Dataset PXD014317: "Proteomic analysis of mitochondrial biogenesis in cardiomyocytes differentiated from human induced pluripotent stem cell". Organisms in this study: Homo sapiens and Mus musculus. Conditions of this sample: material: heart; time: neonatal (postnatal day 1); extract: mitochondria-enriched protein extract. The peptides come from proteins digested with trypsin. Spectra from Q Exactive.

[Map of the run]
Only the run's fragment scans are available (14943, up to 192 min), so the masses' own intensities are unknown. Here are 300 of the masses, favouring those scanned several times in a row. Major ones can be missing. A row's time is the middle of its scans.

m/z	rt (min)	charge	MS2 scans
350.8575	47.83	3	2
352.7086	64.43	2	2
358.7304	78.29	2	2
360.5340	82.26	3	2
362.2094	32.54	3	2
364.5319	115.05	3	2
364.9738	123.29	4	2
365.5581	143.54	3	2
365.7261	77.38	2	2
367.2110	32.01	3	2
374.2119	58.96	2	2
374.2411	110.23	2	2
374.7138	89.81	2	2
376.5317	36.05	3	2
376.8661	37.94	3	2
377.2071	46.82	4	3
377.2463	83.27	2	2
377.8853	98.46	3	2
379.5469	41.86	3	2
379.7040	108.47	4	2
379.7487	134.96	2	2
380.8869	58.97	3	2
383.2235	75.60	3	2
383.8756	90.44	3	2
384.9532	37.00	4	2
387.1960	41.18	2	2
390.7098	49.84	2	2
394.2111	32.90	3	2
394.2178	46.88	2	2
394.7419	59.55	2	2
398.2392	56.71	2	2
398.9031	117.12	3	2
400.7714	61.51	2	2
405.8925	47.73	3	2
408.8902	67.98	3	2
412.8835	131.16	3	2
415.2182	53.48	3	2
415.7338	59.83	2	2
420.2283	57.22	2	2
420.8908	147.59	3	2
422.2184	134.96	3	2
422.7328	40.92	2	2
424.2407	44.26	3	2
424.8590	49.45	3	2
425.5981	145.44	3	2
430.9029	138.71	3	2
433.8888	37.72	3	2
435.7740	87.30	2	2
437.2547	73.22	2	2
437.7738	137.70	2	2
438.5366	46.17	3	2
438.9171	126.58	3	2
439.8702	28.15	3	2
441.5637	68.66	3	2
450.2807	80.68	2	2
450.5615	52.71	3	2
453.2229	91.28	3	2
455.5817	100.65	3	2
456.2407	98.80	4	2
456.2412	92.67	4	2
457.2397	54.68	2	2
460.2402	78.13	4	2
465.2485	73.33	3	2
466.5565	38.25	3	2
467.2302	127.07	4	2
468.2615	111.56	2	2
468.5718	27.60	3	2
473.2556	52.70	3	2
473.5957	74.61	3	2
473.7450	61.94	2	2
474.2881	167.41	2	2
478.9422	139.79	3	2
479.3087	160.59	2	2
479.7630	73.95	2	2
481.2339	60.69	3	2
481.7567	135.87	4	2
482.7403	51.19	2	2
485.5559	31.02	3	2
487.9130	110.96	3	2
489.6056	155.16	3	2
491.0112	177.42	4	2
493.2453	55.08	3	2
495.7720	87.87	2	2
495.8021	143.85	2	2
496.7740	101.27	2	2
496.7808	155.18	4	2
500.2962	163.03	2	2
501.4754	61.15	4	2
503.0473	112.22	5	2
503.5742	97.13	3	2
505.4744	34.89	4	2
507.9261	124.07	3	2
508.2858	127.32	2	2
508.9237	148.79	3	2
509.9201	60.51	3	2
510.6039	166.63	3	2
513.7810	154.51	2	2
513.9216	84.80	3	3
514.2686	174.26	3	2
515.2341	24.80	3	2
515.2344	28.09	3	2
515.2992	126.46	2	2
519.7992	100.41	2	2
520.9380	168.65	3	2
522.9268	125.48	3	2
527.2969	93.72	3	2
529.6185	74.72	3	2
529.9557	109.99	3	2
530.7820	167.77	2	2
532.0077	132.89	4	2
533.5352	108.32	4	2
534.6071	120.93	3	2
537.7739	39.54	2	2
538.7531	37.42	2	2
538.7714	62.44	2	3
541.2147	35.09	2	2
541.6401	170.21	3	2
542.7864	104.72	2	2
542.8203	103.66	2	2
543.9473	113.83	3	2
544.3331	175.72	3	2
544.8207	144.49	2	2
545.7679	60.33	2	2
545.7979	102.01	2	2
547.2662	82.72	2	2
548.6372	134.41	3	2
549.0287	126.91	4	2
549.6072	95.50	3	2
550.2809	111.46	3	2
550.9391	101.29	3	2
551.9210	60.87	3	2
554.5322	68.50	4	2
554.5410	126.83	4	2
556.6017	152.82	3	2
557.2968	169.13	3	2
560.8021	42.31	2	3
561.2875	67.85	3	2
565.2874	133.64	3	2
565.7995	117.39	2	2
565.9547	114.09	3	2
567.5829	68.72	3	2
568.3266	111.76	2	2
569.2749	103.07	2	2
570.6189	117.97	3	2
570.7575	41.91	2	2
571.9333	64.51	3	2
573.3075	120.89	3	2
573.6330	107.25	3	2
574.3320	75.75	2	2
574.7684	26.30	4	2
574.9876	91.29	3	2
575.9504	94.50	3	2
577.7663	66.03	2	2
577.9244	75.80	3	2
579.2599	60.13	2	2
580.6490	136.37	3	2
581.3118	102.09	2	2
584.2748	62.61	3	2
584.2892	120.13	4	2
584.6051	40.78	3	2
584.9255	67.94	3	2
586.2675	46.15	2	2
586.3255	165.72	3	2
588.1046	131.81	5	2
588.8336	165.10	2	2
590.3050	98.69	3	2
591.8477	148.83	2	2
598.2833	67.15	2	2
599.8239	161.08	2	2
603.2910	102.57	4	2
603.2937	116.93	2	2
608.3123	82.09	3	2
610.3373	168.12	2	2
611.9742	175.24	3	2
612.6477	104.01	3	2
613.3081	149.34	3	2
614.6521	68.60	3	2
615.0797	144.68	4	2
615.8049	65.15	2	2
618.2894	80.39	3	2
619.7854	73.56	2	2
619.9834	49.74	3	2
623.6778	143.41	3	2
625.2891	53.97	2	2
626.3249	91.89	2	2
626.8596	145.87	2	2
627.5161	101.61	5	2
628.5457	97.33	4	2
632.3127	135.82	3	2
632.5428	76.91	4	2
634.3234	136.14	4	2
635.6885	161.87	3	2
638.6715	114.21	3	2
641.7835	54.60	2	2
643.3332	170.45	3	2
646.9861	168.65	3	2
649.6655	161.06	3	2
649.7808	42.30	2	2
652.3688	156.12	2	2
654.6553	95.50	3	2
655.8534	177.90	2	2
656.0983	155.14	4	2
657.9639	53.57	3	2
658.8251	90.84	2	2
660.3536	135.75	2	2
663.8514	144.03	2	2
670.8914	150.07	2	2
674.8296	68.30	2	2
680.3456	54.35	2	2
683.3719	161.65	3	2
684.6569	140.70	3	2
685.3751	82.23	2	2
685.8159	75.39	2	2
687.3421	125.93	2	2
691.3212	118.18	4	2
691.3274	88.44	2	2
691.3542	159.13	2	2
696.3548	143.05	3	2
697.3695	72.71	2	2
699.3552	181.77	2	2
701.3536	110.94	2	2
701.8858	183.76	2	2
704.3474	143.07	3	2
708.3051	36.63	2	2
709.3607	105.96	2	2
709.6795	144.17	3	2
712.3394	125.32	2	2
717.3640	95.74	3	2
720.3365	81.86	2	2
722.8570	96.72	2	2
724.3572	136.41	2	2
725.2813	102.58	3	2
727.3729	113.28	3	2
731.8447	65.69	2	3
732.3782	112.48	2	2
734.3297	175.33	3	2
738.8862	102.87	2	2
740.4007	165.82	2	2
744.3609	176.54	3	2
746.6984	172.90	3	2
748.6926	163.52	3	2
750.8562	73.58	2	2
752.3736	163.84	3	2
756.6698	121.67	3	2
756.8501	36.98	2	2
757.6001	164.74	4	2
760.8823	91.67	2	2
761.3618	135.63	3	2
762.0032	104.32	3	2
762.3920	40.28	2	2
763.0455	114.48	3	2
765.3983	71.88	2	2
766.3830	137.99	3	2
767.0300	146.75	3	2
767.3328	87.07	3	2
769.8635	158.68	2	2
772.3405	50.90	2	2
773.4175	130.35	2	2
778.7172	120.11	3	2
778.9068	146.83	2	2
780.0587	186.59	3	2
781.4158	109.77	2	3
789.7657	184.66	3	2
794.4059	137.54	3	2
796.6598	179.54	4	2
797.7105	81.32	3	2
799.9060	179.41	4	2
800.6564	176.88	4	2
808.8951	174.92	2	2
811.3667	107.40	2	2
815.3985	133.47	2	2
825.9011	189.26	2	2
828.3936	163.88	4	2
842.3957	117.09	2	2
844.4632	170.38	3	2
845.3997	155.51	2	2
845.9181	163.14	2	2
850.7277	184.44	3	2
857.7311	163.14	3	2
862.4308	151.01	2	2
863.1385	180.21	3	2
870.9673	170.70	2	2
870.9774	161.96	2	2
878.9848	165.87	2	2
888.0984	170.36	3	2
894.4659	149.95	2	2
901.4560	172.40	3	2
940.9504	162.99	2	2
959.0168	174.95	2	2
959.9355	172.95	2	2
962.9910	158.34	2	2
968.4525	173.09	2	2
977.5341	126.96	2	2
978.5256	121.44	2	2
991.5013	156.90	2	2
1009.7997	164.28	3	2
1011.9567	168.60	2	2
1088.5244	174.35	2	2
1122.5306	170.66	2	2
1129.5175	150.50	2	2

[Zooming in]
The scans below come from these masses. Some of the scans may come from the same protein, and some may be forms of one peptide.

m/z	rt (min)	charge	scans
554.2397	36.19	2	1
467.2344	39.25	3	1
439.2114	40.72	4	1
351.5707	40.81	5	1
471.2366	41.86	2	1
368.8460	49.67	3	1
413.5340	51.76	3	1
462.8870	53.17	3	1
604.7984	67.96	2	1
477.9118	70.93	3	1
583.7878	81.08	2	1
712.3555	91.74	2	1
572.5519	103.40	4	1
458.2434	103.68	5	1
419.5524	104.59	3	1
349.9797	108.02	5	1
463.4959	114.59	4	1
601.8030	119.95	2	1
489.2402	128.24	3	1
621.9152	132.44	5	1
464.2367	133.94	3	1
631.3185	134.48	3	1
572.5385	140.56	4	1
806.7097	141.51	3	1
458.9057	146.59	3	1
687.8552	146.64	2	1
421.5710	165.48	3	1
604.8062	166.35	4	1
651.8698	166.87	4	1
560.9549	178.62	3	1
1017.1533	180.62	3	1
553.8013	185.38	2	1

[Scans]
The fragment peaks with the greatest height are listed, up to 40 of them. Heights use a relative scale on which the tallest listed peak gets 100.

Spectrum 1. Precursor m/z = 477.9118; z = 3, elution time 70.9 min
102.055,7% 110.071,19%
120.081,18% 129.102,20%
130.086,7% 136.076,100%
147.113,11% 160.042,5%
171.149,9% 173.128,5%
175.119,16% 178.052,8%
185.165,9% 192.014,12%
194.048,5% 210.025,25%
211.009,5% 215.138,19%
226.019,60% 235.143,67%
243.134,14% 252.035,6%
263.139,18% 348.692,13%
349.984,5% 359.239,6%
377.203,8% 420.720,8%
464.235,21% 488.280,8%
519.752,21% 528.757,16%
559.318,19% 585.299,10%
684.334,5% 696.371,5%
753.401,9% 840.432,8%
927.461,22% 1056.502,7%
Putative peptide: YVIESSGHAELAR, probability 99%
Source protein: Synaptopodin (Synpo, Q8CC35)
Identified fragments: 136.076 is imm Y, 235.143 is a2, 927.461 is y9, 464.235 is y9(2+), 519.752 is y10-18(2+), 110.071 is imm H, 559.318 is y5, 215.138 is internal IE-28, 263.139 is b2, 175.119 is y1, 528.757 is y10(2+), 243.134 is internal IE, 348.692 is y6(2+), 585.299 is y11(2+), 753.401 is y7, 840.432 is y8, 377.203 is y7(2+), 420.720 is y8(2+), 488.280 is y4, 1056.502 is y10, 102.055 is imm E, 359.239 is y3, 696.371 is y6

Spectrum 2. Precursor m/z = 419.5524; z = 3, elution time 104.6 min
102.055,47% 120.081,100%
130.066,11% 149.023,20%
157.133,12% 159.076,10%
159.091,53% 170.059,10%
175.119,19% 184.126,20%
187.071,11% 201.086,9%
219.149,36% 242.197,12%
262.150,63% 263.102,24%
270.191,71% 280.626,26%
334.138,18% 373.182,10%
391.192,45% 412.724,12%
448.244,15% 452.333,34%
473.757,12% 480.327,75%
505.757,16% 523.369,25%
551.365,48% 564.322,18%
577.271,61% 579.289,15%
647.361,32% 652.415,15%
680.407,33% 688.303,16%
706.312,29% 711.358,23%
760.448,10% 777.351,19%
Putative peptide: VFDAIM[+15.9949]NFRK, probability 99%
Source protein: Elongation factor 2 (Eef2, P58252)
Identified fragments: 120.081 is imm F, 219.149 is a2, 647.361 is y5-64, 711.358 is y5, 334.138 is internal FDA, 564.322 is y4, 505.757 is y8(2+), 579.289 is y9(2+), 448.244 is y7(2+), 473.757 is y8-64(2+), 412.724 is y6(2+), 760.448 is y6-64

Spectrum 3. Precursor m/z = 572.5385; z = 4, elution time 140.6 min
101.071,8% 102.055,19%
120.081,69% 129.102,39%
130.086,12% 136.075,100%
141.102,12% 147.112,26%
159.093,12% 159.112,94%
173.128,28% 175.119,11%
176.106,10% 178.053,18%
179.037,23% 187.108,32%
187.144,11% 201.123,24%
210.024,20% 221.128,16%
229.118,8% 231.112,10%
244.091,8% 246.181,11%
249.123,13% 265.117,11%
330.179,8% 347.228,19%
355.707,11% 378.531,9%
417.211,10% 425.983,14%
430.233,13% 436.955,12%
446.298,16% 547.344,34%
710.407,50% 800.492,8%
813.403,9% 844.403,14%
Putative peptide: SVFTVEGAEKEDEGVYTVTVK, probability 90%
Source protein: Myosin-binding protein C, cardiac-type (Mybpc3, O70468)
Identified fragments: 136.075 is imm Y, 159.112 is a2, 120.081 is imm F, 710.407 is y6, 129.102 is y1-18, 547.344 is y5, 187.108 is b2, 173.128 is internal TV-28, 147.112 is y1, 201.123 is internal TV, 102.055 is imm E, 347.228 is y3, 221.128 is internal FT-28, 446.298 is y4, 249.123 is internal FT, 130.086 is y1-17, 265.117 is internal YT, 355.707 is y6(2+), 246.181 is y2, 231.112 is internal FT-18, 417.211 is b4-18, 229.118 is internal VE

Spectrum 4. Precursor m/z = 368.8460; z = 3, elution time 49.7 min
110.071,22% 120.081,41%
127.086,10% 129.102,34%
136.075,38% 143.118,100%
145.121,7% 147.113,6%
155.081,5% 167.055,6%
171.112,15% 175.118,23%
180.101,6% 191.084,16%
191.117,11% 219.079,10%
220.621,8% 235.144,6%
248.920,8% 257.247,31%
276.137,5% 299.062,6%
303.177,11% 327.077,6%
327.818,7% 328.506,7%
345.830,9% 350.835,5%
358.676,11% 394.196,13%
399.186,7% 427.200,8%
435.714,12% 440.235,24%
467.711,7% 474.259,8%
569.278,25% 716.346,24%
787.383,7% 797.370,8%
Putative peptide: GLM[+15.9949]AFEHQR, probability 99%
Source protein: Neutral alpha-glucosidase AB (Ganab, Q8BHN3)
Identified fragments: 143.118 is a2, 120.081 is imm F, 569.278 is y4, 716.346 is y5, 440.235 is y3, 175.118 is y1, 110.071 is imm H, 191.084 is internal M[+15.9949]A-28, 171.112 is b2, 394.196 is y6(2+), 435.714 is y7-64(2+), 358.676 is y5(2+), 303.177 is y2, 219.079 is internal M[+15.9949]A, 220.621 is y3(2+), 467.711 is y7(2+), 787.383 is y6, 276.137 is y4-18(2+)

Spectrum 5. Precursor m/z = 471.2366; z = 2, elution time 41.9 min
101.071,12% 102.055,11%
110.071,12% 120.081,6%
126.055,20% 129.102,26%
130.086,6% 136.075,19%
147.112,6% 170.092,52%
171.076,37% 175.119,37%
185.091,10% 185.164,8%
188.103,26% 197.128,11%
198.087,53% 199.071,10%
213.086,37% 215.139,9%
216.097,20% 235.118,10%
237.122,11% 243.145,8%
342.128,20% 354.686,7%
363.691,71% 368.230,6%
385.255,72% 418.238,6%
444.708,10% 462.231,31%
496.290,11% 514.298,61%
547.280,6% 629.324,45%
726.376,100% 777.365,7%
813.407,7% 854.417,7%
Putative peptide: QSPDEPLR, probability 99%
Source protein: TAR DNA-binding protein 43 (Tardbp, Q921F2)
Identified fragments: 726.376 is y6, 385.255 is y3, 363.691 is y6(2+), 514.298 is y4, 198.087 is b2-18, 629.324 is y5, 175.119 is y1, 213.086 is internal PD, 462.231 is parent-18(2+), 188.103 is a2, 216.097 is b2, 342.128 is internal PDE, 101.071 is a1, 496.290 is y4-18, 102.055 is imm E, 199.071 is b2-17, 185.091 is internal SP, 813.407 is y7, 354.686 is y6-18(2+), 368.230 is y3-17

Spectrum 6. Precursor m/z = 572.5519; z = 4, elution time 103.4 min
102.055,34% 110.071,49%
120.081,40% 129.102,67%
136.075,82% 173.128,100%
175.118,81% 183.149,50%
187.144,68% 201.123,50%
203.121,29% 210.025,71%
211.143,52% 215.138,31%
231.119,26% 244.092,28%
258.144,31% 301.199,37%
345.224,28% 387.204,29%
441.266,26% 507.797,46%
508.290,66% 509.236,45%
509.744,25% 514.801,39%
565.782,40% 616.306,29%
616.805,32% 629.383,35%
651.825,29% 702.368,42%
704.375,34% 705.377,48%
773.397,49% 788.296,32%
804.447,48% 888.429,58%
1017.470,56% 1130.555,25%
Putative peptide: KHHLIINEATLEDAGHYAVR, probability 99%
Source protein: Myosin-binding protein C, cardiac-type (Mybpc3, O70468)
Identified fragments: 136.075 is imm Y, 175.118 is y1, 187.144 is internal TL-28, 508.290 is y4, 888.429 is y8, 1017.470 is y9, 773.397 is y7, 110.071 is imm H, 509.236 is y9(2+), 702.368 is y6, 565.782 is y10(2+), 629.383 is b5, 102.055 is imm E, 616.805 is y11(2+) isotope, 215.138 is internal TL, 651.825 is y12(2+), 387.204 is y7(2+), 616.306 is y11(2+), 345.224 is y3, 244.092 is internal NE, 1130.555 is y10

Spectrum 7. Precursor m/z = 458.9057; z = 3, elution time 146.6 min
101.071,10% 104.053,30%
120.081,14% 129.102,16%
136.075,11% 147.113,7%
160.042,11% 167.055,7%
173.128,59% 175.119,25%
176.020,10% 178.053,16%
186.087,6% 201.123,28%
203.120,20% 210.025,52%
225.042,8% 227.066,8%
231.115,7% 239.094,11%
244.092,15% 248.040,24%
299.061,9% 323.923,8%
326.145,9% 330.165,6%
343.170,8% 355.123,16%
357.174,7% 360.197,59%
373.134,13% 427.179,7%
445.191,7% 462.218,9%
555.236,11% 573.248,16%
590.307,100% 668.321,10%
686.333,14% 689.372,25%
Putative peptide: SLEDQLVMVGQR, probability 99%
Source protein: Myosin-binding protein C, cardiac-type (Mybpc3, O70468)
Identified fragments: 590.307 is y5, 360.197 is y3, 173.128 is a2, 104.053 is imm M, 201.123 is b2, 175.119 is y1, 689.372 is y6, 203.120 is internal VM-28, 573.248 is b5, 355.123 is internal EDQ-18, 244.092 is internal DQ, 686.333 is b6, 373.134 is internal EDQ, 555.236 is b5-18, 668.321 is b6-18, 101.071 is imm Q, 343.170 is y3-17, 357.174 is internal DQL, 445.191 is b4, 231.115 is internal VM, 427.179 is b4-18, 186.087 is internal GQ, 330.165 is b3

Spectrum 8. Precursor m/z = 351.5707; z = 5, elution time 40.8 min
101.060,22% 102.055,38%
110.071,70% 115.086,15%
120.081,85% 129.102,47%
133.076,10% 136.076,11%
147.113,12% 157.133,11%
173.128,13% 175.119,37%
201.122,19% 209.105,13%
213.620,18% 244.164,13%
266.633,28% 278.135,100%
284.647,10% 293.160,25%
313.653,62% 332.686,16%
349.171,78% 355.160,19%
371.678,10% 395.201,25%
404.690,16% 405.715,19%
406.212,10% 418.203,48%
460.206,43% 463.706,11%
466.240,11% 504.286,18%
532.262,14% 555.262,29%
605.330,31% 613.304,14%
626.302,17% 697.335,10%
Putative peptide: KHEAFESDLAAHQDR, probability 99%
Source protein: Alpha-actinin-2 (Actn2, Q9JI91) (or a close relative)
Identified fragments: 278.135 is y4(2+), 120.081 is imm F, 349.171 is y6(2+), 110.071 is imm H, 313.653 is y5(2+), 418.203 is y3, 102.055 is imm E, 175.119 is y1, 555.262 is y4, 395.201 is b3, 405.715 is y7(2+), 626.302 is y5, 613.304 is b5, 209.105 is internal AH, 463.706 is b8-18(2+), 466.240 is b4, 697.335 is y6, 371.678 is b6(2+)

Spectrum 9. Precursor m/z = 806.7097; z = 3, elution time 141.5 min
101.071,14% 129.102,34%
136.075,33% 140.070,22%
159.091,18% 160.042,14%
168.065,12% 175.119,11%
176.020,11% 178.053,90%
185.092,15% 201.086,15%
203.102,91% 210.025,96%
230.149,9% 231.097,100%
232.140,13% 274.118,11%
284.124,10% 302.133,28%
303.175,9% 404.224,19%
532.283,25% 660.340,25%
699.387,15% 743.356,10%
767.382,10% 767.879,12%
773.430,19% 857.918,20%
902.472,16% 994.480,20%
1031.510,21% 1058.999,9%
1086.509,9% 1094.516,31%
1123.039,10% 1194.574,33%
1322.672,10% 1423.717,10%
Putative peptide: TEAESWYQTKYEELQQTAGR, probability 99%
Source protein: Keratin, type II cytoskeletal 5 (KRT5, P13647, Homo sapiens) (or a close relative), a common contaminant
Identified fragments: 231.097 is b2, 203.102 is a2, 136.075 is imm Y, 1194.574 is y10, 1094.516 is y18(2+), 302.133 is b3, 532.283 is y5, 660.340 is y6, 1031.510 is y9, 994.480 is y16(2+), 857.918 is y14(2+), 404.224 is y4, 773.430 is y7, 159.091 is imm W, 902.472 is y8, 201.086 is internal EA, 101.071 is imm Q, 232.140 is y2, 767.879 is y13-17(2+), 175.119 is y1, 274.118 is internal SW, 767.382 is y13-18(2+), 1322.672 is y11, 1423.717 is y12, 284.124 is b3-18, 1058.999 is y17(2+), 230.149 is internal TK, 303.175 is y3

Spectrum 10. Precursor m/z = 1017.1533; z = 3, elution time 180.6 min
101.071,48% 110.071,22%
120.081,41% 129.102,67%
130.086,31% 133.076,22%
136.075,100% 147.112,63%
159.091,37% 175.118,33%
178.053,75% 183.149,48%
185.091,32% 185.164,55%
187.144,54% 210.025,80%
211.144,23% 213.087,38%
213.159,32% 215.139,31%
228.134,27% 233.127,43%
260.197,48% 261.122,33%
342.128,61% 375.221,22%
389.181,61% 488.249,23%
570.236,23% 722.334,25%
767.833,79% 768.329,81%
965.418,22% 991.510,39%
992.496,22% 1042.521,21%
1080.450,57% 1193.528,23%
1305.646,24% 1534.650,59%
Putative peptide: TLQKLDEYLNSPLPDEIDENSMEDIK, probability 90%
Source protein: Chloride intracellular channel protein 4 (Clic4, Q9QYB1)
Identified fragments: 136.075 is imm Y, 768.329 is y13(2+) isotope, 767.833 is y13(2+), 129.102 is y1-18, 147.112 is y1, 342.128 is internal PDE, 1534.650 is y13, 1080.450 is y9, 187.144 is a2, 101.071 is imm Q, 260.197 is y2, 991.510 is b8, 215.139 is b2, 130.086 is y1-17, 722.334 is y6, 1305.646 is b11, 1193.528 is y10, 570.236 is internal PDEID, 965.418 is y8, 375.221 is y3

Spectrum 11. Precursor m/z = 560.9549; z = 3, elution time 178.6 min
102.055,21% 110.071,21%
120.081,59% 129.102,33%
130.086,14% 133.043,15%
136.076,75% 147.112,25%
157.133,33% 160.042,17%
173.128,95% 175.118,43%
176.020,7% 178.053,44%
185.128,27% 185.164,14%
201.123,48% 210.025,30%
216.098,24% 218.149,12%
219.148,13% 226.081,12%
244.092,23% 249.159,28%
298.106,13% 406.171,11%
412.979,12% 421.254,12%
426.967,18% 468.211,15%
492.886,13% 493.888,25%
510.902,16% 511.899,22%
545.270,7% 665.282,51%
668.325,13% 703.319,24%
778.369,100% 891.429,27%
Putative peptide: SIIAGYNAILC[+57.0215]C[+57.0215]AVR, probability 90%
Source protein: Myosin-binding protein C, cardiac-type (Mybpc3, O70468)
Identified fragments: 778.369 is y6, 173.128 is a2, 136.076 is imm Y, 665.282 is y5, 201.123 is b2, 175.118 is y1, 133.043 is imm C(cam), 406.171 is internal AGYN

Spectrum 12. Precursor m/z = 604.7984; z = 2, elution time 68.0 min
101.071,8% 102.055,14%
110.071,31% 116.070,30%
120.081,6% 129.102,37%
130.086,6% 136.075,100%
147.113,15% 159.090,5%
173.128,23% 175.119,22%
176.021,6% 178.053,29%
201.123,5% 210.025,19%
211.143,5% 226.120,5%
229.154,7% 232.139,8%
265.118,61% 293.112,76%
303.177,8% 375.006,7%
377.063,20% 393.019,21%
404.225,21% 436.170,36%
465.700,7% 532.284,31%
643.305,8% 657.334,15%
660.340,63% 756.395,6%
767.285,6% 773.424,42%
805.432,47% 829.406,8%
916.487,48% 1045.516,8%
Compared with scan 9, this peptide measures about 1209.53 Da lighter. Recurring here: scan 9's y1, y2, y3, y4, y5, y6 and y7.
Putative peptide: YEE[+14.0157]LQQTAGR, probability 90%
Source protein: Keratin, type II cytoskeletal 5 (KRT5, P13647, Homo sapiens) (or a close relative), a common contaminant
Identified fragments: 136.075 is imm Y, 293.112 is b2, 660.340 is y6, 265.118 is a2, 916.487 is y8, 773.424 is y7, 436.170 is b3, 532.284 is y5, 175.119 is y1, 404.225 is y4, 102.055 is imm E, 101.071 is imm Q, 1045.516 is y9, 303.177 is y3, 232.139 is y2, 756.395 is y7-17

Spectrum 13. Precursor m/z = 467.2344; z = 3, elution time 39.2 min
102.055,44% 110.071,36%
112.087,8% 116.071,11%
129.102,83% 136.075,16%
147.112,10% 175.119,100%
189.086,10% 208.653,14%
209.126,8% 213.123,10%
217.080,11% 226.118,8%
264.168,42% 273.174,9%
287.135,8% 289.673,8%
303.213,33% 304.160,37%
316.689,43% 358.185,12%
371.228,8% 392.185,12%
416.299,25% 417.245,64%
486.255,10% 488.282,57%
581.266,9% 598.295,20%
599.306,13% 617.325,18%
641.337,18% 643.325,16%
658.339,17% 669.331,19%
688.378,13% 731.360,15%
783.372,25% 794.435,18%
Putative peptide: NSRPE[+14.0157]ANEALER, probability 85%
Source protein: Chloride intracellular channel protein 4 (Clic4, Q9QYB1)
Identified fragments: 175.119 is y1, 417.245 is y3, 488.282 is y4, 102.055 is imm E, 304.160 is y2, 783.372 is b7, 598.295 is b5, 669.331 is b6, 617.325 is y5, 641.337 is a6, 643.325 is y11(2+), 731.360 is y6, 599.306 is y5-18, 358.185 is b3, 392.185 is b7(2+), 581.266 is b5-17, 287.135 is y2-17, 209.126 is y3(2+), 112.087 is imm R-17

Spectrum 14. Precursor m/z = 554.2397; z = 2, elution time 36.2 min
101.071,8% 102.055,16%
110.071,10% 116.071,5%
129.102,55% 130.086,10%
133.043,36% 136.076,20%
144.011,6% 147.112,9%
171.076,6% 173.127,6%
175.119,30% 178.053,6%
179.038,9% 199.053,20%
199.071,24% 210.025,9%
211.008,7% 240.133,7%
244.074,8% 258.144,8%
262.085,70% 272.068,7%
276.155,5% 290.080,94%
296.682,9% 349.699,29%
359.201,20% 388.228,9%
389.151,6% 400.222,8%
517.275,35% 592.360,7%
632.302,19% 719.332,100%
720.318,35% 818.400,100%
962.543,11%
Putative peptide: C[+57.0215]EVSDENVR, probability 99%
Source protein: Myosin-binding protein C, cardiac-type (MYBPC3, Q14896, Homo sapiens)
Identified fragments: 818.400 is y7, 719.332 is y6, 290.080 is b2, 262.085 is a2, 133.043 is a1, 517.275 is y4, 175.119 is y1, 632.302 is y5, 102.055 is imm E, 388.228 is y3, 272.068 is b2-18, 389.151 is b3

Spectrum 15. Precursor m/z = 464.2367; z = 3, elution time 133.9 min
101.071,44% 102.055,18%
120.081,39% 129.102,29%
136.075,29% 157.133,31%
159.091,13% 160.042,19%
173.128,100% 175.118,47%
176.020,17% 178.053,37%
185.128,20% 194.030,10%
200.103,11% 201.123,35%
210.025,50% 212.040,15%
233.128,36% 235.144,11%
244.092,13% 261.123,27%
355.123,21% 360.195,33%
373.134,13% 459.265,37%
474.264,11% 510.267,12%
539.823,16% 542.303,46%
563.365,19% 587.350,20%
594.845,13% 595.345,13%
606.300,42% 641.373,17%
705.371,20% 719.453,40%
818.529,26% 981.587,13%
Against scan 7, this peptide measures about 15.99 Da heavier. Shared peaks include scan 7's b2, y1 and y3. Moved by the same mass: that scan's y5 to 606.300, y6 to 705.371.
Putative peptide: SLEDQLVM[+15.9949]VGQR, probability 99%
Source protein: Myosin-binding protein C, cardiac-type (Mybpc3, O70468)
Identified fragments: 173.128 is a2, 175.118 is y1, 542.303 is y5-64, 101.071 is imm Q, 606.300 is y5, 459.265 is y4, 201.123 is b2, 360.195 is y3, 355.123 is internal EDQ-18, 705.371 is y6, 102.055 is imm E, 641.373 is y6-64, 373.134 is internal EDQ

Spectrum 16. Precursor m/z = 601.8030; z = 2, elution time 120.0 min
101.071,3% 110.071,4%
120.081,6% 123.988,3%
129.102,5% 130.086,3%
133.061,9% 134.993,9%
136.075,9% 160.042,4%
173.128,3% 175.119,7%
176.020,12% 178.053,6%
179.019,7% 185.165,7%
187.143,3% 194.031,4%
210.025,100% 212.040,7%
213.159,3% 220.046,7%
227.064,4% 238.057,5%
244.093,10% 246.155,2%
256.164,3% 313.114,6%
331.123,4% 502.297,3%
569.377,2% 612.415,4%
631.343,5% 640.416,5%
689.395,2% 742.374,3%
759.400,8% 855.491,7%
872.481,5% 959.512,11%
Putative peptide: DQSLQEE[+14.0157]LAR, probability 85% or DQSLQE[+14.0157]ELAR, probability 5%
The peaks do not settle the modification site.
Source protein: Alpha-actinin-2 (Actn2, Q9JI91)
Identified fragments for the leading candidate: 959.512 is y8, 244.093 is b2, 759.400 is y6, 175.119 is y1, 313.114 is b3-18, 872.481 is y7, 631.343 is y5, 331.123 is b3, 227.064 is b2-17, 502.297 is y4, 101.071 is imm Q, 742.374 is y6-17, 246.155 is y2

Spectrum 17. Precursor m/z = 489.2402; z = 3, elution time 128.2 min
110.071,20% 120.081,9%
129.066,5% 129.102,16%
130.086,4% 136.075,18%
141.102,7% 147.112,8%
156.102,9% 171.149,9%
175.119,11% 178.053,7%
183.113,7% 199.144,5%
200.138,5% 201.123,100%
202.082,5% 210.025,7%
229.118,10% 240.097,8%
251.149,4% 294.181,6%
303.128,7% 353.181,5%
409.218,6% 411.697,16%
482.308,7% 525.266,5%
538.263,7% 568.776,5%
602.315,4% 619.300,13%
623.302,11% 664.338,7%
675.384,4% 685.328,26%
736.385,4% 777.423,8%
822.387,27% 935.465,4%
Putative peptide: DITSNIHFEAYR, probability 99%
Source protein: Septin-9 (Septin9, Q80UG5)
Identified fragments: 201.123 is a2, 822.387 is y6, 685.328 is y5, 110.071 is imm H, 136.075 is imm Y, 411.697 is y6(2+), 619.300 is y10(2+), 175.119 is y1, 229.118 is b2, 120.081 is imm F, 538.263 is y4, 303.128 is internal TSN, 409.218 is y3, 525.266 is y8(2+), 568.776 is y9(2+), 202.082 is internal SN, 935.465 is y7, 251.149 is internal IH

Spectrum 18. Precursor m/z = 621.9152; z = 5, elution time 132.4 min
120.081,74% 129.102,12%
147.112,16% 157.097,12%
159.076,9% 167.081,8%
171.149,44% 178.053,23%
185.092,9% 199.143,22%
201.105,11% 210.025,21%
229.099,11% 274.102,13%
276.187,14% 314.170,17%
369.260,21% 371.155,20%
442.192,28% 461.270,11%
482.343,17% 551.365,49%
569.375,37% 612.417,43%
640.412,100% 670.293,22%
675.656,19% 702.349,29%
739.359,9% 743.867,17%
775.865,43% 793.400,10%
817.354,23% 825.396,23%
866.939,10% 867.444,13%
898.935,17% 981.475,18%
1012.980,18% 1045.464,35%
Putative peptide: RVIISAPSADAPMFVM[+15.9949]GVNHEKYDNSLK, probability 90%
Source protein: Glyceraldehyde-3-phosphate dehydrogenase (GAPDH, P04406, Homo sapiens)
Identified fragments: 640.412 is b6, 120.081 is b2-17(2+), 551.365 is b5-18, 612.417 is a6, 775.865 is y13(2+), 569.375 is b5, 702.349 is y12(2+), 442.192 is internal PSADA, 825.396 is y14(2+), 369.260 is b3, 371.155 is internal PSAD, 675.656 is y17(3+), 1012.980 is y17(2+), 743.867 is y13-64(2+), 898.935 is y15(2+), 482.343 is b4, 147.112 is y1, 276.187 is b5-18(2+), 274.102 is internal SAD, 867.444 is y15-64(2+) isotope, 129.102 is y1-18, 157.097 is internal GV, 461.270 is y4, 201.105 is internal PM-28, 229.099 is internal PM, 866.939 is y15-64(2+), 793.400 is y14-64(2+), 185.092 is internal PS, 159.076 is internal SA, 739.359 is y6, 167.081 is internal PS-18

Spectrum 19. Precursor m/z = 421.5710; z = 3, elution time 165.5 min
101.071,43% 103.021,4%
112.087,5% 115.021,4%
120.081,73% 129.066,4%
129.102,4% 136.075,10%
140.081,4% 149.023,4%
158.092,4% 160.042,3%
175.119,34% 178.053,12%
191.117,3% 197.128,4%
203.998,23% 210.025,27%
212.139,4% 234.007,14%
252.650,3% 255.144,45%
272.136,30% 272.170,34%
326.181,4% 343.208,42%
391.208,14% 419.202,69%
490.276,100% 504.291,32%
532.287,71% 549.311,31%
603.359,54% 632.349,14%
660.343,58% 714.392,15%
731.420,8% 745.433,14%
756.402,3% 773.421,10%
Putative peptide: RDFLQLFAPR, probability 99%
Source protein: Transforming growth factor beta-1-induced transcript 1 protein (Tgfb1i1, Q62219)
Identified fragments: 490.276 is y4, 120.081 is imm F, 532.287 is b4, 419.202 is b3, 660.343 is b5, 603.359 is y5, 255.144 is y2-17, 101.071 is imm Q, 343.208 is y3, 175.119 is y1, 272.170 is y2, 504.291 is a4, 272.136 is b2, 714.392 is y6-17, 632.349 is a5, 391.208 is a3, 745.433 is a6, 773.421 is b6, 731.420 is y6, 112.087 is imm R-17, 326.181 is y3-17, 158.092 is y1-17, 756.402 is b6-17

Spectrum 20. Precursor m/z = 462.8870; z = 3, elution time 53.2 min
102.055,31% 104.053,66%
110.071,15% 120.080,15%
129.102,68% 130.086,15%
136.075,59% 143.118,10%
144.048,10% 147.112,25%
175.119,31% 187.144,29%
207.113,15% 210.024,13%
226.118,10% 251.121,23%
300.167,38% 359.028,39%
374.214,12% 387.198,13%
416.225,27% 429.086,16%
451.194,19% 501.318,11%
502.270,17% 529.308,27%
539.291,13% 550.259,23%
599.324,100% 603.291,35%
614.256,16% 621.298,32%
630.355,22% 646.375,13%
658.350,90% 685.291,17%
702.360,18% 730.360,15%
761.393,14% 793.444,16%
Putative peptide: RM[+15.9949]IEGVAYEM[+15.9949]R, probability 99%
Source protein: Myosin-binding protein C, cardiac-type (Mybpc3, O70468)
Identified fragments: 104.053 is imm M, 136.075 is imm Y, 603.291 is b5, 621.298 is y5-64, 102.055 is imm E, 175.119 is y1, 550.259 is y4-64, 451.194 is y3, 702.360 is b6, 685.291 is y5, 614.256 is y4, 387.198 is b7(2+), 539.291 is b5-64
Likely interfering peptide: RASTIEMPQQAR, 3+, precursor 463.24. Ions: 374.214 is y3, 416.225 is b4, 502.270 is y4, 529.308 is b5, 599.324 is y5, 658.350 is b6, 730.360 is y6

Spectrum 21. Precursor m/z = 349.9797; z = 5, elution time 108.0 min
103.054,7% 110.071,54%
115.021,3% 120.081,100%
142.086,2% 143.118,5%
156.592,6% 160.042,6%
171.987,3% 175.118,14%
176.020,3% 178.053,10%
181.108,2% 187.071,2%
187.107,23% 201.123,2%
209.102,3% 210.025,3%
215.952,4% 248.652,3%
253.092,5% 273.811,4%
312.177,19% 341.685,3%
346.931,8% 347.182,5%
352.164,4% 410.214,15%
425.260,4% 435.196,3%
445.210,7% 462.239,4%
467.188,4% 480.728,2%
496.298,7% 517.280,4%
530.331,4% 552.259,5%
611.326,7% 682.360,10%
Putative peptide: FDVHDVTLHADAIHR, probability 99%
Source protein: Elongation factor 2 (Eef2, P58252)
Identified fragments: 120.081 is imm F, 110.071 is imm H, 312.177 is y2, 410.214 is y7(2+), 175.118 is y1, 682.360 is y6, 611.326 is y5, 496.298 is y4, 156.592 is y2(2+), 253.092 is internal HD, 462.239 is y12(3+), 467.188 is internal DVHD, 517.280 is y9(2+), 273.811 is y7(3+), 425.260 is y3, 248.652 is y4(2+), 209.102 is internal HA, 341.685 is y6(2+), 201.123 is internal VT, 181.108 is internal HA-28, 187.071 is internal AD

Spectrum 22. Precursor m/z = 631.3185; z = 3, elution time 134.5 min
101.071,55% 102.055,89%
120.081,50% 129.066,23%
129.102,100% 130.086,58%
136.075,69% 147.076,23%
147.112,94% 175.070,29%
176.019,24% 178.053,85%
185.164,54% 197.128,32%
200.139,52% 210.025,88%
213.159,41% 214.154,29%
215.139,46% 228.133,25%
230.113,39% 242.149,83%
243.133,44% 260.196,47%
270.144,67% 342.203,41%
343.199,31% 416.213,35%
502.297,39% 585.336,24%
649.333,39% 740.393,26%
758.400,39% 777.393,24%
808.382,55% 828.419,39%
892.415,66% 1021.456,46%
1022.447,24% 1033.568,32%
Putative peptide: SSIQITGALEDQM[+15.9949]NQLK, probability 99%
Source protein: Alpha-actinin-2 (Actn2, Q9JI91)
Identified fragments: 129.102 is y1-18, 147.112 is y1, 102.055 is imm E, 242.149 is internal GAL, 270.144 is b3-18, 892.415 is y7, 130.086 is y1-17, 101.071 is imm Q, 260.196 is y2, 1021.456 is y8, 828.419 is y7-64, 502.297 is y4, 230.113 is internal TGA, 758.400 is b8, 649.333 is y5, 416.213 is b4, 343.199 is internal QIT, 175.070 is b2, 740.393 is b8-18, 777.393 is y6, 585.336 is y5-64, 147.076 is a2

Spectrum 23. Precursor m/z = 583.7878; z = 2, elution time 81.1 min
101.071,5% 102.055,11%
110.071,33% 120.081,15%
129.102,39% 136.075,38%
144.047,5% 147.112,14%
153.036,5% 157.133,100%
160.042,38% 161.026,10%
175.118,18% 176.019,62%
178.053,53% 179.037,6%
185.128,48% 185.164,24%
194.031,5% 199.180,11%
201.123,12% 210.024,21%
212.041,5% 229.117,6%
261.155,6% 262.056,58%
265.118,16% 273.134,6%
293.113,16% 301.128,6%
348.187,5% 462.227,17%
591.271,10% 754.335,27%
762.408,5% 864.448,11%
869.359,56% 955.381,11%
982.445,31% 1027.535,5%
Putative peptide: ALIDYENSNK, probability 99%
Source protein: Sorting nexin-5 (Snx5, Q9D8U8)
Identified fragments: 157.133 is a2, 869.359 is y7, 185.128 is b2, 129.102 is y1-18, 136.075 is imm Y, 982.445 is y8, 754.335 is y6, 462.227 is y4, 265.118 is internal YE-28, 293.113 is internal YE, 147.112 is y1, 201.123 is internal ID-28, 102.055 is imm E, 591.271 is y5, 261.155 is y2, 229.117 is internal ID, 348.187 is y3

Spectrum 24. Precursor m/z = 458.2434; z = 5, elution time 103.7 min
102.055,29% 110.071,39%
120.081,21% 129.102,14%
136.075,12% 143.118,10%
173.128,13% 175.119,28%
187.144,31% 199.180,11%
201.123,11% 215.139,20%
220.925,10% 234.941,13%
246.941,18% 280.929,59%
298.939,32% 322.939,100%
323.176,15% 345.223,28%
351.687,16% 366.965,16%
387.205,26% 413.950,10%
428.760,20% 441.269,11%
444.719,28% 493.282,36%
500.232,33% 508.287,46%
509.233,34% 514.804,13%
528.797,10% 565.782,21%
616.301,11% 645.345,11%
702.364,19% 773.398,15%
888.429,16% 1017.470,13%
The same neutral mass as scan 6, in a different charge state and at about the same time. The peaks in common include that scan's y6, y7, y7(2+), y8, y9, y9(2+), y10(2+) and y11(2+).
Putative peptide: KHHLIINEATLEDAGHYAVR, probability 99%
Source protein: Myosin-binding protein C, cardiac-type (Mybpc3, O70468)
Identified fragments: 508.287 is y4, 110.071 is imm H, 493.282 is b8(2+), 509.233 is y9(2+), 500.232 is y9-18(2+), 187.144 is internal TL-28, 102.055 is imm E, 175.119 is y1, 444.719 is y8(2+), 345.223 is y3, 387.205 is y7(2+), 565.782 is y10(2+), 428.760 is b7(2+), 215.139 is internal TL, 702.364 is y6, 351.687 is y6(2+), 888.429 is y8, 773.398 is y7, 323.176 is y5(2+), 1017.470 is y9, 136.075 is imm Y, 645.345 is y5, 616.301 is y11(2+), 528.797 is b9(2+)

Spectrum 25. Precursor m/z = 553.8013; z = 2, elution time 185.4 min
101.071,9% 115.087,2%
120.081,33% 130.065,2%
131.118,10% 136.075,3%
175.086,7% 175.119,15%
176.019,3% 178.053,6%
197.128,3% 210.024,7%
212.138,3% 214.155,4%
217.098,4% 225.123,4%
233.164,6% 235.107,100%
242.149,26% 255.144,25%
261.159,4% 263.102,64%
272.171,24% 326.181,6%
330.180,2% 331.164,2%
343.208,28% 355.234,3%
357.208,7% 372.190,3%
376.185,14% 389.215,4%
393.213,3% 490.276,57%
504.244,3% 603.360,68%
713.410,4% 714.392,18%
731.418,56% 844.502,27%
Against scan 19, the neutral mass is about 156.10 Da lighter. The peaks in common include scan 19's y1, y2, y3, y4, y5 and y6. Moved by the same mass: scan 19's b3 to 263.102 (b2 here), b4 to 376.185 (b3 here), b5 to 504.244 (b4 here).
Putative peptide: DFLQLFAPR, probability 99%
Source protein: Transforming growth factor beta-1-induced transcript 1 protein (Tgfb1i1, Q62219)
Identified fragments: 235.107 is a2, 603.360 is y5, 263.102 is b2, 490.276 is y4, 731.418 is y6, 120.081 is imm F, 343.208 is y3, 844.502 is y7, 242.149 is internal LQ, 255.144 is y2-17, 272.171 is y2, 714.392 is y6-17, 175.119 is y1, 376.185 is b3, 101.071 is imm Q, 326.181 is y3-17, 233.164 is internal FL-28, 389.215 is internal FLQ, 214.155 is internal LQ-28, 261.159 is internal FL, 504.244 is b4, 355.234 is internal LQL

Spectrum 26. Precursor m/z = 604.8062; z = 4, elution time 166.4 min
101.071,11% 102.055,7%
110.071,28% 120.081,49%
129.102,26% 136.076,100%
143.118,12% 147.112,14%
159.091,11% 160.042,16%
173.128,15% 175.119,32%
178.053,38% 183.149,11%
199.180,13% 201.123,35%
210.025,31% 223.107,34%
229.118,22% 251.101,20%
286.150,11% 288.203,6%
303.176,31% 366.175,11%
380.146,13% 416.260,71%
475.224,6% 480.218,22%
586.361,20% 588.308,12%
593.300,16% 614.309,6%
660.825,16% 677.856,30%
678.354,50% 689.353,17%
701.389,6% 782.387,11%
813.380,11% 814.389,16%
Putative peptide: DIHNIYGLYVHM[+15.9949]ATADGLIQR, probability 99%
Source protein: Neutral alpha-glucosidase AB (Ganab, Q8BHN3)
Identified fragments: 136.076 is imm Y, 416.260 is y3, 201.123 is a2, 175.119 is y1, 303.176 is y2, 110.071 is imm H, 480.218 is b4, 229.118 is b2, 586.361 is y5, 814.389 is b14-17(2+), 593.300 is b5, 286.150 is y2-17, 813.380 is b7, 366.175 is b3, 101.071 is imm Q, 701.389 is y6

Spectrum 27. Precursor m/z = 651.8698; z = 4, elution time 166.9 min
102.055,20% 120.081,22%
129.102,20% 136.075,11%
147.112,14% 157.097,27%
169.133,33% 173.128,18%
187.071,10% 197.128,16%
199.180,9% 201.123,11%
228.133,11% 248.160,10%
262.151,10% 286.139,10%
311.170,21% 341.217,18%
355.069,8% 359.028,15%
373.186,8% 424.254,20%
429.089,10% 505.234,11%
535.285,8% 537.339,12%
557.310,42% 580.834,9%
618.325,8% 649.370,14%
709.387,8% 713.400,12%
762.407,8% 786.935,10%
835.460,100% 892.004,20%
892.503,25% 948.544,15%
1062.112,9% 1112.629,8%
Putative peptide: VGEPVNLLIPFQGKPRPQVTWTK, probability 99%
Source protein: Myosin-binding protein C, cardiac-type (MYBPC3, Q14896, Homo sapiens)
Identified fragments: 835.460 is y14(2+), 557.310 is y14(3+), 169.133 is internal PV-28, 157.097 is b2, 892.503 is y15(2+) isotope, 120.081 is imm F, 311.170 is internal PVN, 892.004 is y15(2+), 129.102 is a2, 424.254 is internal PVNL, 102.055 is imm E, 341.217 is internal NLL, 173.128 is internal VT-28, 197.128 is internal PV, 948.544 is y16(2+), 147.112 is y1, 649.370 is y11(2+), 537.339 is internal PVNLL, 713.400 is y12(2+), 228.133 is internal NL, 201.123 is internal VT, 786.935 is y13(2+), 248.160 is y2, 286.139 is b3, 187.071 is internal GE, 1062.112 is y18(2+), 762.407 is y6, 709.387 is b7, 373.186 is internal PFQ, 1112.629 is y9, 535.285 is y4

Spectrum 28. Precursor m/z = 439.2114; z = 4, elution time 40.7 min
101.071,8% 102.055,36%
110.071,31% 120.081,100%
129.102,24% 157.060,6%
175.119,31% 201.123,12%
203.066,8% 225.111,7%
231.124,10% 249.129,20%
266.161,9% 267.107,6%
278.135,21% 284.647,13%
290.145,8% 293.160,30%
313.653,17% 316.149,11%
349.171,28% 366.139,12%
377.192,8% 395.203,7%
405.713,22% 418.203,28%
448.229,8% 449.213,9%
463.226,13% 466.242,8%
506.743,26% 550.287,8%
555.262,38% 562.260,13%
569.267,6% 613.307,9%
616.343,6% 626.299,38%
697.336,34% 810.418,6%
Same neutral mass as scan 8, at another charge and at about the same time. The peaks in common include scan 8's y3, y4, y4(2+), y5, y5(2+), y6, y6(2+) and y7(2+).
Putative peptide: KHEAFESDLAAHQDR, probability 99%
Source protein: Alpha-actinin-2 (Actn2, Q9JI91) (or a close relative)
Identified fragments: 120.081 is imm F, 555.262 is y4, 626.299 is y5, 102.055 is imm E, 697.336 is y6, 110.071 is imm H, 175.119 is y1, 418.203 is y3, 349.171 is y6(2+), 506.743 is y9(2+), 405.713 is y7(2+), 278.135 is y4(2+), 313.653 is y5(2+), 562.260 is y10-18(2+), 463.226 is y8(2+), 316.149 is internal SDL, 449.213 is b4-17, 266.161 is b2, 613.307 is b5, 466.242 is b4, 290.145 is y2, 101.071 is imm Q, 203.066 is internal SD, 377.192 is b3-18, 448.229 is b4-18, 395.203 is b3, 225.111 is b4-17(2+), 810.418 is y7, 267.107 is internal HE

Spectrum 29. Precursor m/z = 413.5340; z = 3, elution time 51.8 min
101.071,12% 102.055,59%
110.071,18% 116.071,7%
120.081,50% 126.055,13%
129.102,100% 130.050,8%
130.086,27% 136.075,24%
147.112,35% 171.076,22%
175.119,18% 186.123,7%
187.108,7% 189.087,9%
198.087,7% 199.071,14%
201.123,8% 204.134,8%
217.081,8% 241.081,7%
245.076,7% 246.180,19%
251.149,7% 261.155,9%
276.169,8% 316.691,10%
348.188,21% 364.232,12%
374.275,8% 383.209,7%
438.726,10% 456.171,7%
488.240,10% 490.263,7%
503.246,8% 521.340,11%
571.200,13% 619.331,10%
Putative peptide: QSEEDEFKVK, probability 99%
Source protein: PALM2-AKAP2 fusion protein (Pakap, O54931)
Identified fragments: 129.102 is y1-18, 102.055 is imm E, 120.081 is imm F, 147.112 is y1, 130.086 is y1-17, 246.180 is y2, 199.071 is b2-17, 571.200 is b5-18, 101.071 is a1, 521.340 is y4, 438.726 is y7-18(2+), 316.691 is y5-18(2+), 374.275 is y3, 503.246 is y8-18(2+), 456.171 is b4-18, 383.209 is y6(2+), 198.087 is b2-18

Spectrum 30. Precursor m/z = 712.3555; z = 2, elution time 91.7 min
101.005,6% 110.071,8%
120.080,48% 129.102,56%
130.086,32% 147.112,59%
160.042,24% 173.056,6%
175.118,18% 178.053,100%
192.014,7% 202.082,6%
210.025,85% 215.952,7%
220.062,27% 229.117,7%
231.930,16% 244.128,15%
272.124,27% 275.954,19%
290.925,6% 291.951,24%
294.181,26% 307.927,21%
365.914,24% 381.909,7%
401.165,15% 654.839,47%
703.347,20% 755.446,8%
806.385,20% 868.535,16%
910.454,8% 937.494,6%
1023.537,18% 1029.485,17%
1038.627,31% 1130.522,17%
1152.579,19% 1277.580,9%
Putative peptide: DGVELTREETFK, probability 99%
Source protein: Myosin-binding protein C, cardiac-type (MYBPC3, Q14896, Homo sapiens)
Identified fragments: 147.112 is y1, 129.102 is y1-18, 120.080 is imm F, 654.839 is y11(2+), 130.086 is y1-17, 272.124 is b3, 294.181 is y2, 703.347 is parent-18(2+), 1152.579 is y9, 1023.537 is y8, 1029.485 is b9, 1130.522 is b10, 244.128 is a3, 401.165 is b4, 1277.580 is b11, 910.454 is y7, 229.117 is internal VE, 173.056 is b2

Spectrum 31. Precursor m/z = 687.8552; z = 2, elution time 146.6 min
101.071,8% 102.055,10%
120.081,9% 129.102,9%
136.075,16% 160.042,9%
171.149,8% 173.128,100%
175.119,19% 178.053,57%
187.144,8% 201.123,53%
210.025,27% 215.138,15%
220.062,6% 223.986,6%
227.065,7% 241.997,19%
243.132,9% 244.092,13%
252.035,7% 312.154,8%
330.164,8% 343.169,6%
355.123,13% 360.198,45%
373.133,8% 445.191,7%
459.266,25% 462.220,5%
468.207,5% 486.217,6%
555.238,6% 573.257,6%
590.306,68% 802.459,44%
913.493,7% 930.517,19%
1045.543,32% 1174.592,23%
Same neutral mass as scan 7, in a different charge state and at about the same time. Recurring here: that scan's b2, b3, b4, y1, y3 and y5.
Putative peptide: SLEDQLVMVGQR, probability 99%
Source protein: Myosin-binding protein C, cardiac-type (Mybpc3, O70468)
Identified fragments: 173.128 is a2, 590.306 is y5, 201.123 is b2, 360.198 is y3, 802.459 is y7, 1045.543 is y9, 459.266 is y4, 1174.592 is y10, 930.517 is y8, 175.119 is y1, 215.138 is internal LE-28, 244.092 is internal DQ, 355.123 is internal EDQ-18, 102.055 is imm E, 243.132 is internal LE, 373.133 is internal EDQ, 312.154 is b3-18, 330.164 is b3, 101.071 is imm Q, 913.493 is y8-17, 445.191 is b4, 486.217 is internal LEDQ, 555.238 is b5-18, 343.169 is y3-17

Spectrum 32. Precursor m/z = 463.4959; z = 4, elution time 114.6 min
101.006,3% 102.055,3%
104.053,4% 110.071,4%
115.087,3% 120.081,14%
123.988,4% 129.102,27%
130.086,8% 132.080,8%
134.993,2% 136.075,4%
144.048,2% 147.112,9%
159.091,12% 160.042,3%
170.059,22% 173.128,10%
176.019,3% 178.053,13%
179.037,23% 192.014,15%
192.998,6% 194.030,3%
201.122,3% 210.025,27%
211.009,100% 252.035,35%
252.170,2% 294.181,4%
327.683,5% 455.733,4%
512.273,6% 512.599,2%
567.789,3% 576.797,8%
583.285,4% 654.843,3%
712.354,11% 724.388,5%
Against scan 30, this peptide measures about 427.26 Da heavier. The peaks in common include scan 30's y1, y2 and y11(2+).
Putative peptide: WLKDGVELTREETFK, probability 99%
Source protein: Myosin-binding protein C, cardiac-type (MYBPC3, Q14896, Homo sapiens)
Identified fragments: 129.102 is y1-18, 120.081 is imm F, 159.091 is imm W, 712.354 is y12(2+), 147.112 is y1, 576.797 is y9(2+), 130.086 is y1-17, 512.273 is y8(2+), 294.181 is y2, 455.733 is y7(2+), 583.285 is b5-17, 567.789 is y9-18(2+), 102.055 is imm E, 654.843 is y11(2+)

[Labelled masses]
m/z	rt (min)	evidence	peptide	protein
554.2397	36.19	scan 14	C[+57.0215]EVSDENVR	MYBPC3
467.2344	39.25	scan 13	NSRPE[+14.0157]ANEALER	Clic4
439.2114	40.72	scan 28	KHEAFESDLAAHQDR	Actn2 (or a close relative)
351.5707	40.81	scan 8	KHEAFESDLAAHQDR	Actn2 (or a close relative)
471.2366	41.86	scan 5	QSPDEPLR	Tardbp
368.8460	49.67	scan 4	GLM[+15.9949]AFEHQR	Ganab
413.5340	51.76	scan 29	QSEEDEFKVK	Pakap
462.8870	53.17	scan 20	RM[+15.9949]IEGVAYEM[+15.9949]R	Mybpc3
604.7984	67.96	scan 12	YEE[+14.0157]LQQTAGR	KRT5 of Homo sapiens (or a close relative), a contaminant
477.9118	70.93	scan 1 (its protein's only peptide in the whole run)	YVIESSGHAELAR	Synpo (rests on one peptide)
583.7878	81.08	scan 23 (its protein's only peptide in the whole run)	ALIDYENSNK	Snx5 (rests on one peptide)
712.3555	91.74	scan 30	DGVELTREETFK	MYBPC3
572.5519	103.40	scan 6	KHHLIINEATLEDAGHYAVR	Mybpc3
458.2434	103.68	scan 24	KHHLIINEATLEDAGHYAVR	Mybpc3
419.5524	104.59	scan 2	VFDAIM[+15.9949]NFRK	Eef2
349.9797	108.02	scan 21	FDVHDVTLHADAIHR	Eef2
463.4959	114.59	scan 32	WLKDGVELTREETFK	MYBPC3
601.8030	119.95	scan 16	DQSLQEE[+14.0157]LAR (site uncertain)	Actn2
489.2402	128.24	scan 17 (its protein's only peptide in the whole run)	DITSNIHFEAYR	Septin9 (rests on one peptide)
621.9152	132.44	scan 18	RVIISAPSADAPMFVM[+15.9949]GVNHEKYDNSLK	GAPDH
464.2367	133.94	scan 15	SLEDQLVM[+15.9949]VGQR	Mybpc3
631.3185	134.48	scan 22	SSIQITGALEDQM[+15.9949]NQLK	Actn2
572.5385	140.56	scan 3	SVFTVEGAEKEDEGVYTVTVK	Mybpc3
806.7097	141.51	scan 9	TEAESWYQTKYEELQQTAGR	KRT5 of Homo sapiens (or a close relative), a contaminant
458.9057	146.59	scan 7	SLEDQLVMVGQR	Mybpc3
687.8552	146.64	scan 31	SLEDQLVMVGQR	Mybpc3
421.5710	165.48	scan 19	RDFLQLFAPR	Tgfb1i1
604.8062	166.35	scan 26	DIHNIYGLYVHM[+15.9949]ATADGLIQR	Ganab
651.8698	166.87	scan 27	VGEPVNLLIPFQGKPRPQVTWTK	MYBPC3
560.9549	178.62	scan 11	SIIAGYNAILC[+57.0215]C[+57.0215]AVR	Mybpc3
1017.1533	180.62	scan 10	TLQKLDEYLNSPLPDEIDENSMEDIK	Clic4
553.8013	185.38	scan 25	DFLQLFAPR	Tgfb1i1

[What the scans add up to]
- Scans 2 and 21: 2 peptides of Elongation factor 2 (Eef2, P58252). These scans cover residues 300-309 and 702-716 of its 858 residues.
- Scans 3, 6, 7, 11, 15, 20, 24 and 31: 5 peptides of Myosin-binding protein C, cardiac-type (Mybpc3, O70468). These scans cover residues 455-466, 505-524, 730-750, 831-841 and 1187-1201 of its 1270 residues.
- Scans 4 and 26: 2 peptides of Neutral alpha-glucosidase AB (Ganab, Q8BHN3). These scans cover residues 174-182 and 570-590 of its 944 residues.
- Scans 8, 16, 22 and 28: 3 peptides of Alpha-actinin-2 (Actn2, Q9JI91). These scans cover residues 443-457, 622-631 and 663-679 of its 894 residues. 1 of the peptides could also come from a close relative.
- Scans 9 and 12: 2 peptides of Keratin, type II cytoskeletal 5 (KRT5, P13647, Homo sapiens), a common contaminant. These scans cover residues 355-374 of its 590 residues.
- Scans 10 and 13: 2 peptides of Chloride intracellular channel protein 4 (Clic4, Q9QYB1). These scans cover residues 131-142 and 147-172 of its 253 residues.
- Scans 14, 27, 30 and 32: 4 peptides of Myosin-binding protein C, cardiac-type (MYBPC3, Q14896, Homo sapiens). These scans cover residues 486-500, 566-574 and 987-1009 of its 1274 residues.
- Scans 19 and 25: 2 peptides of Transforming growth factor beta-1-induced transcript 1 protein (Tgfb1i1, Q62219). These scans cover residues 336-345 of its 461 residues.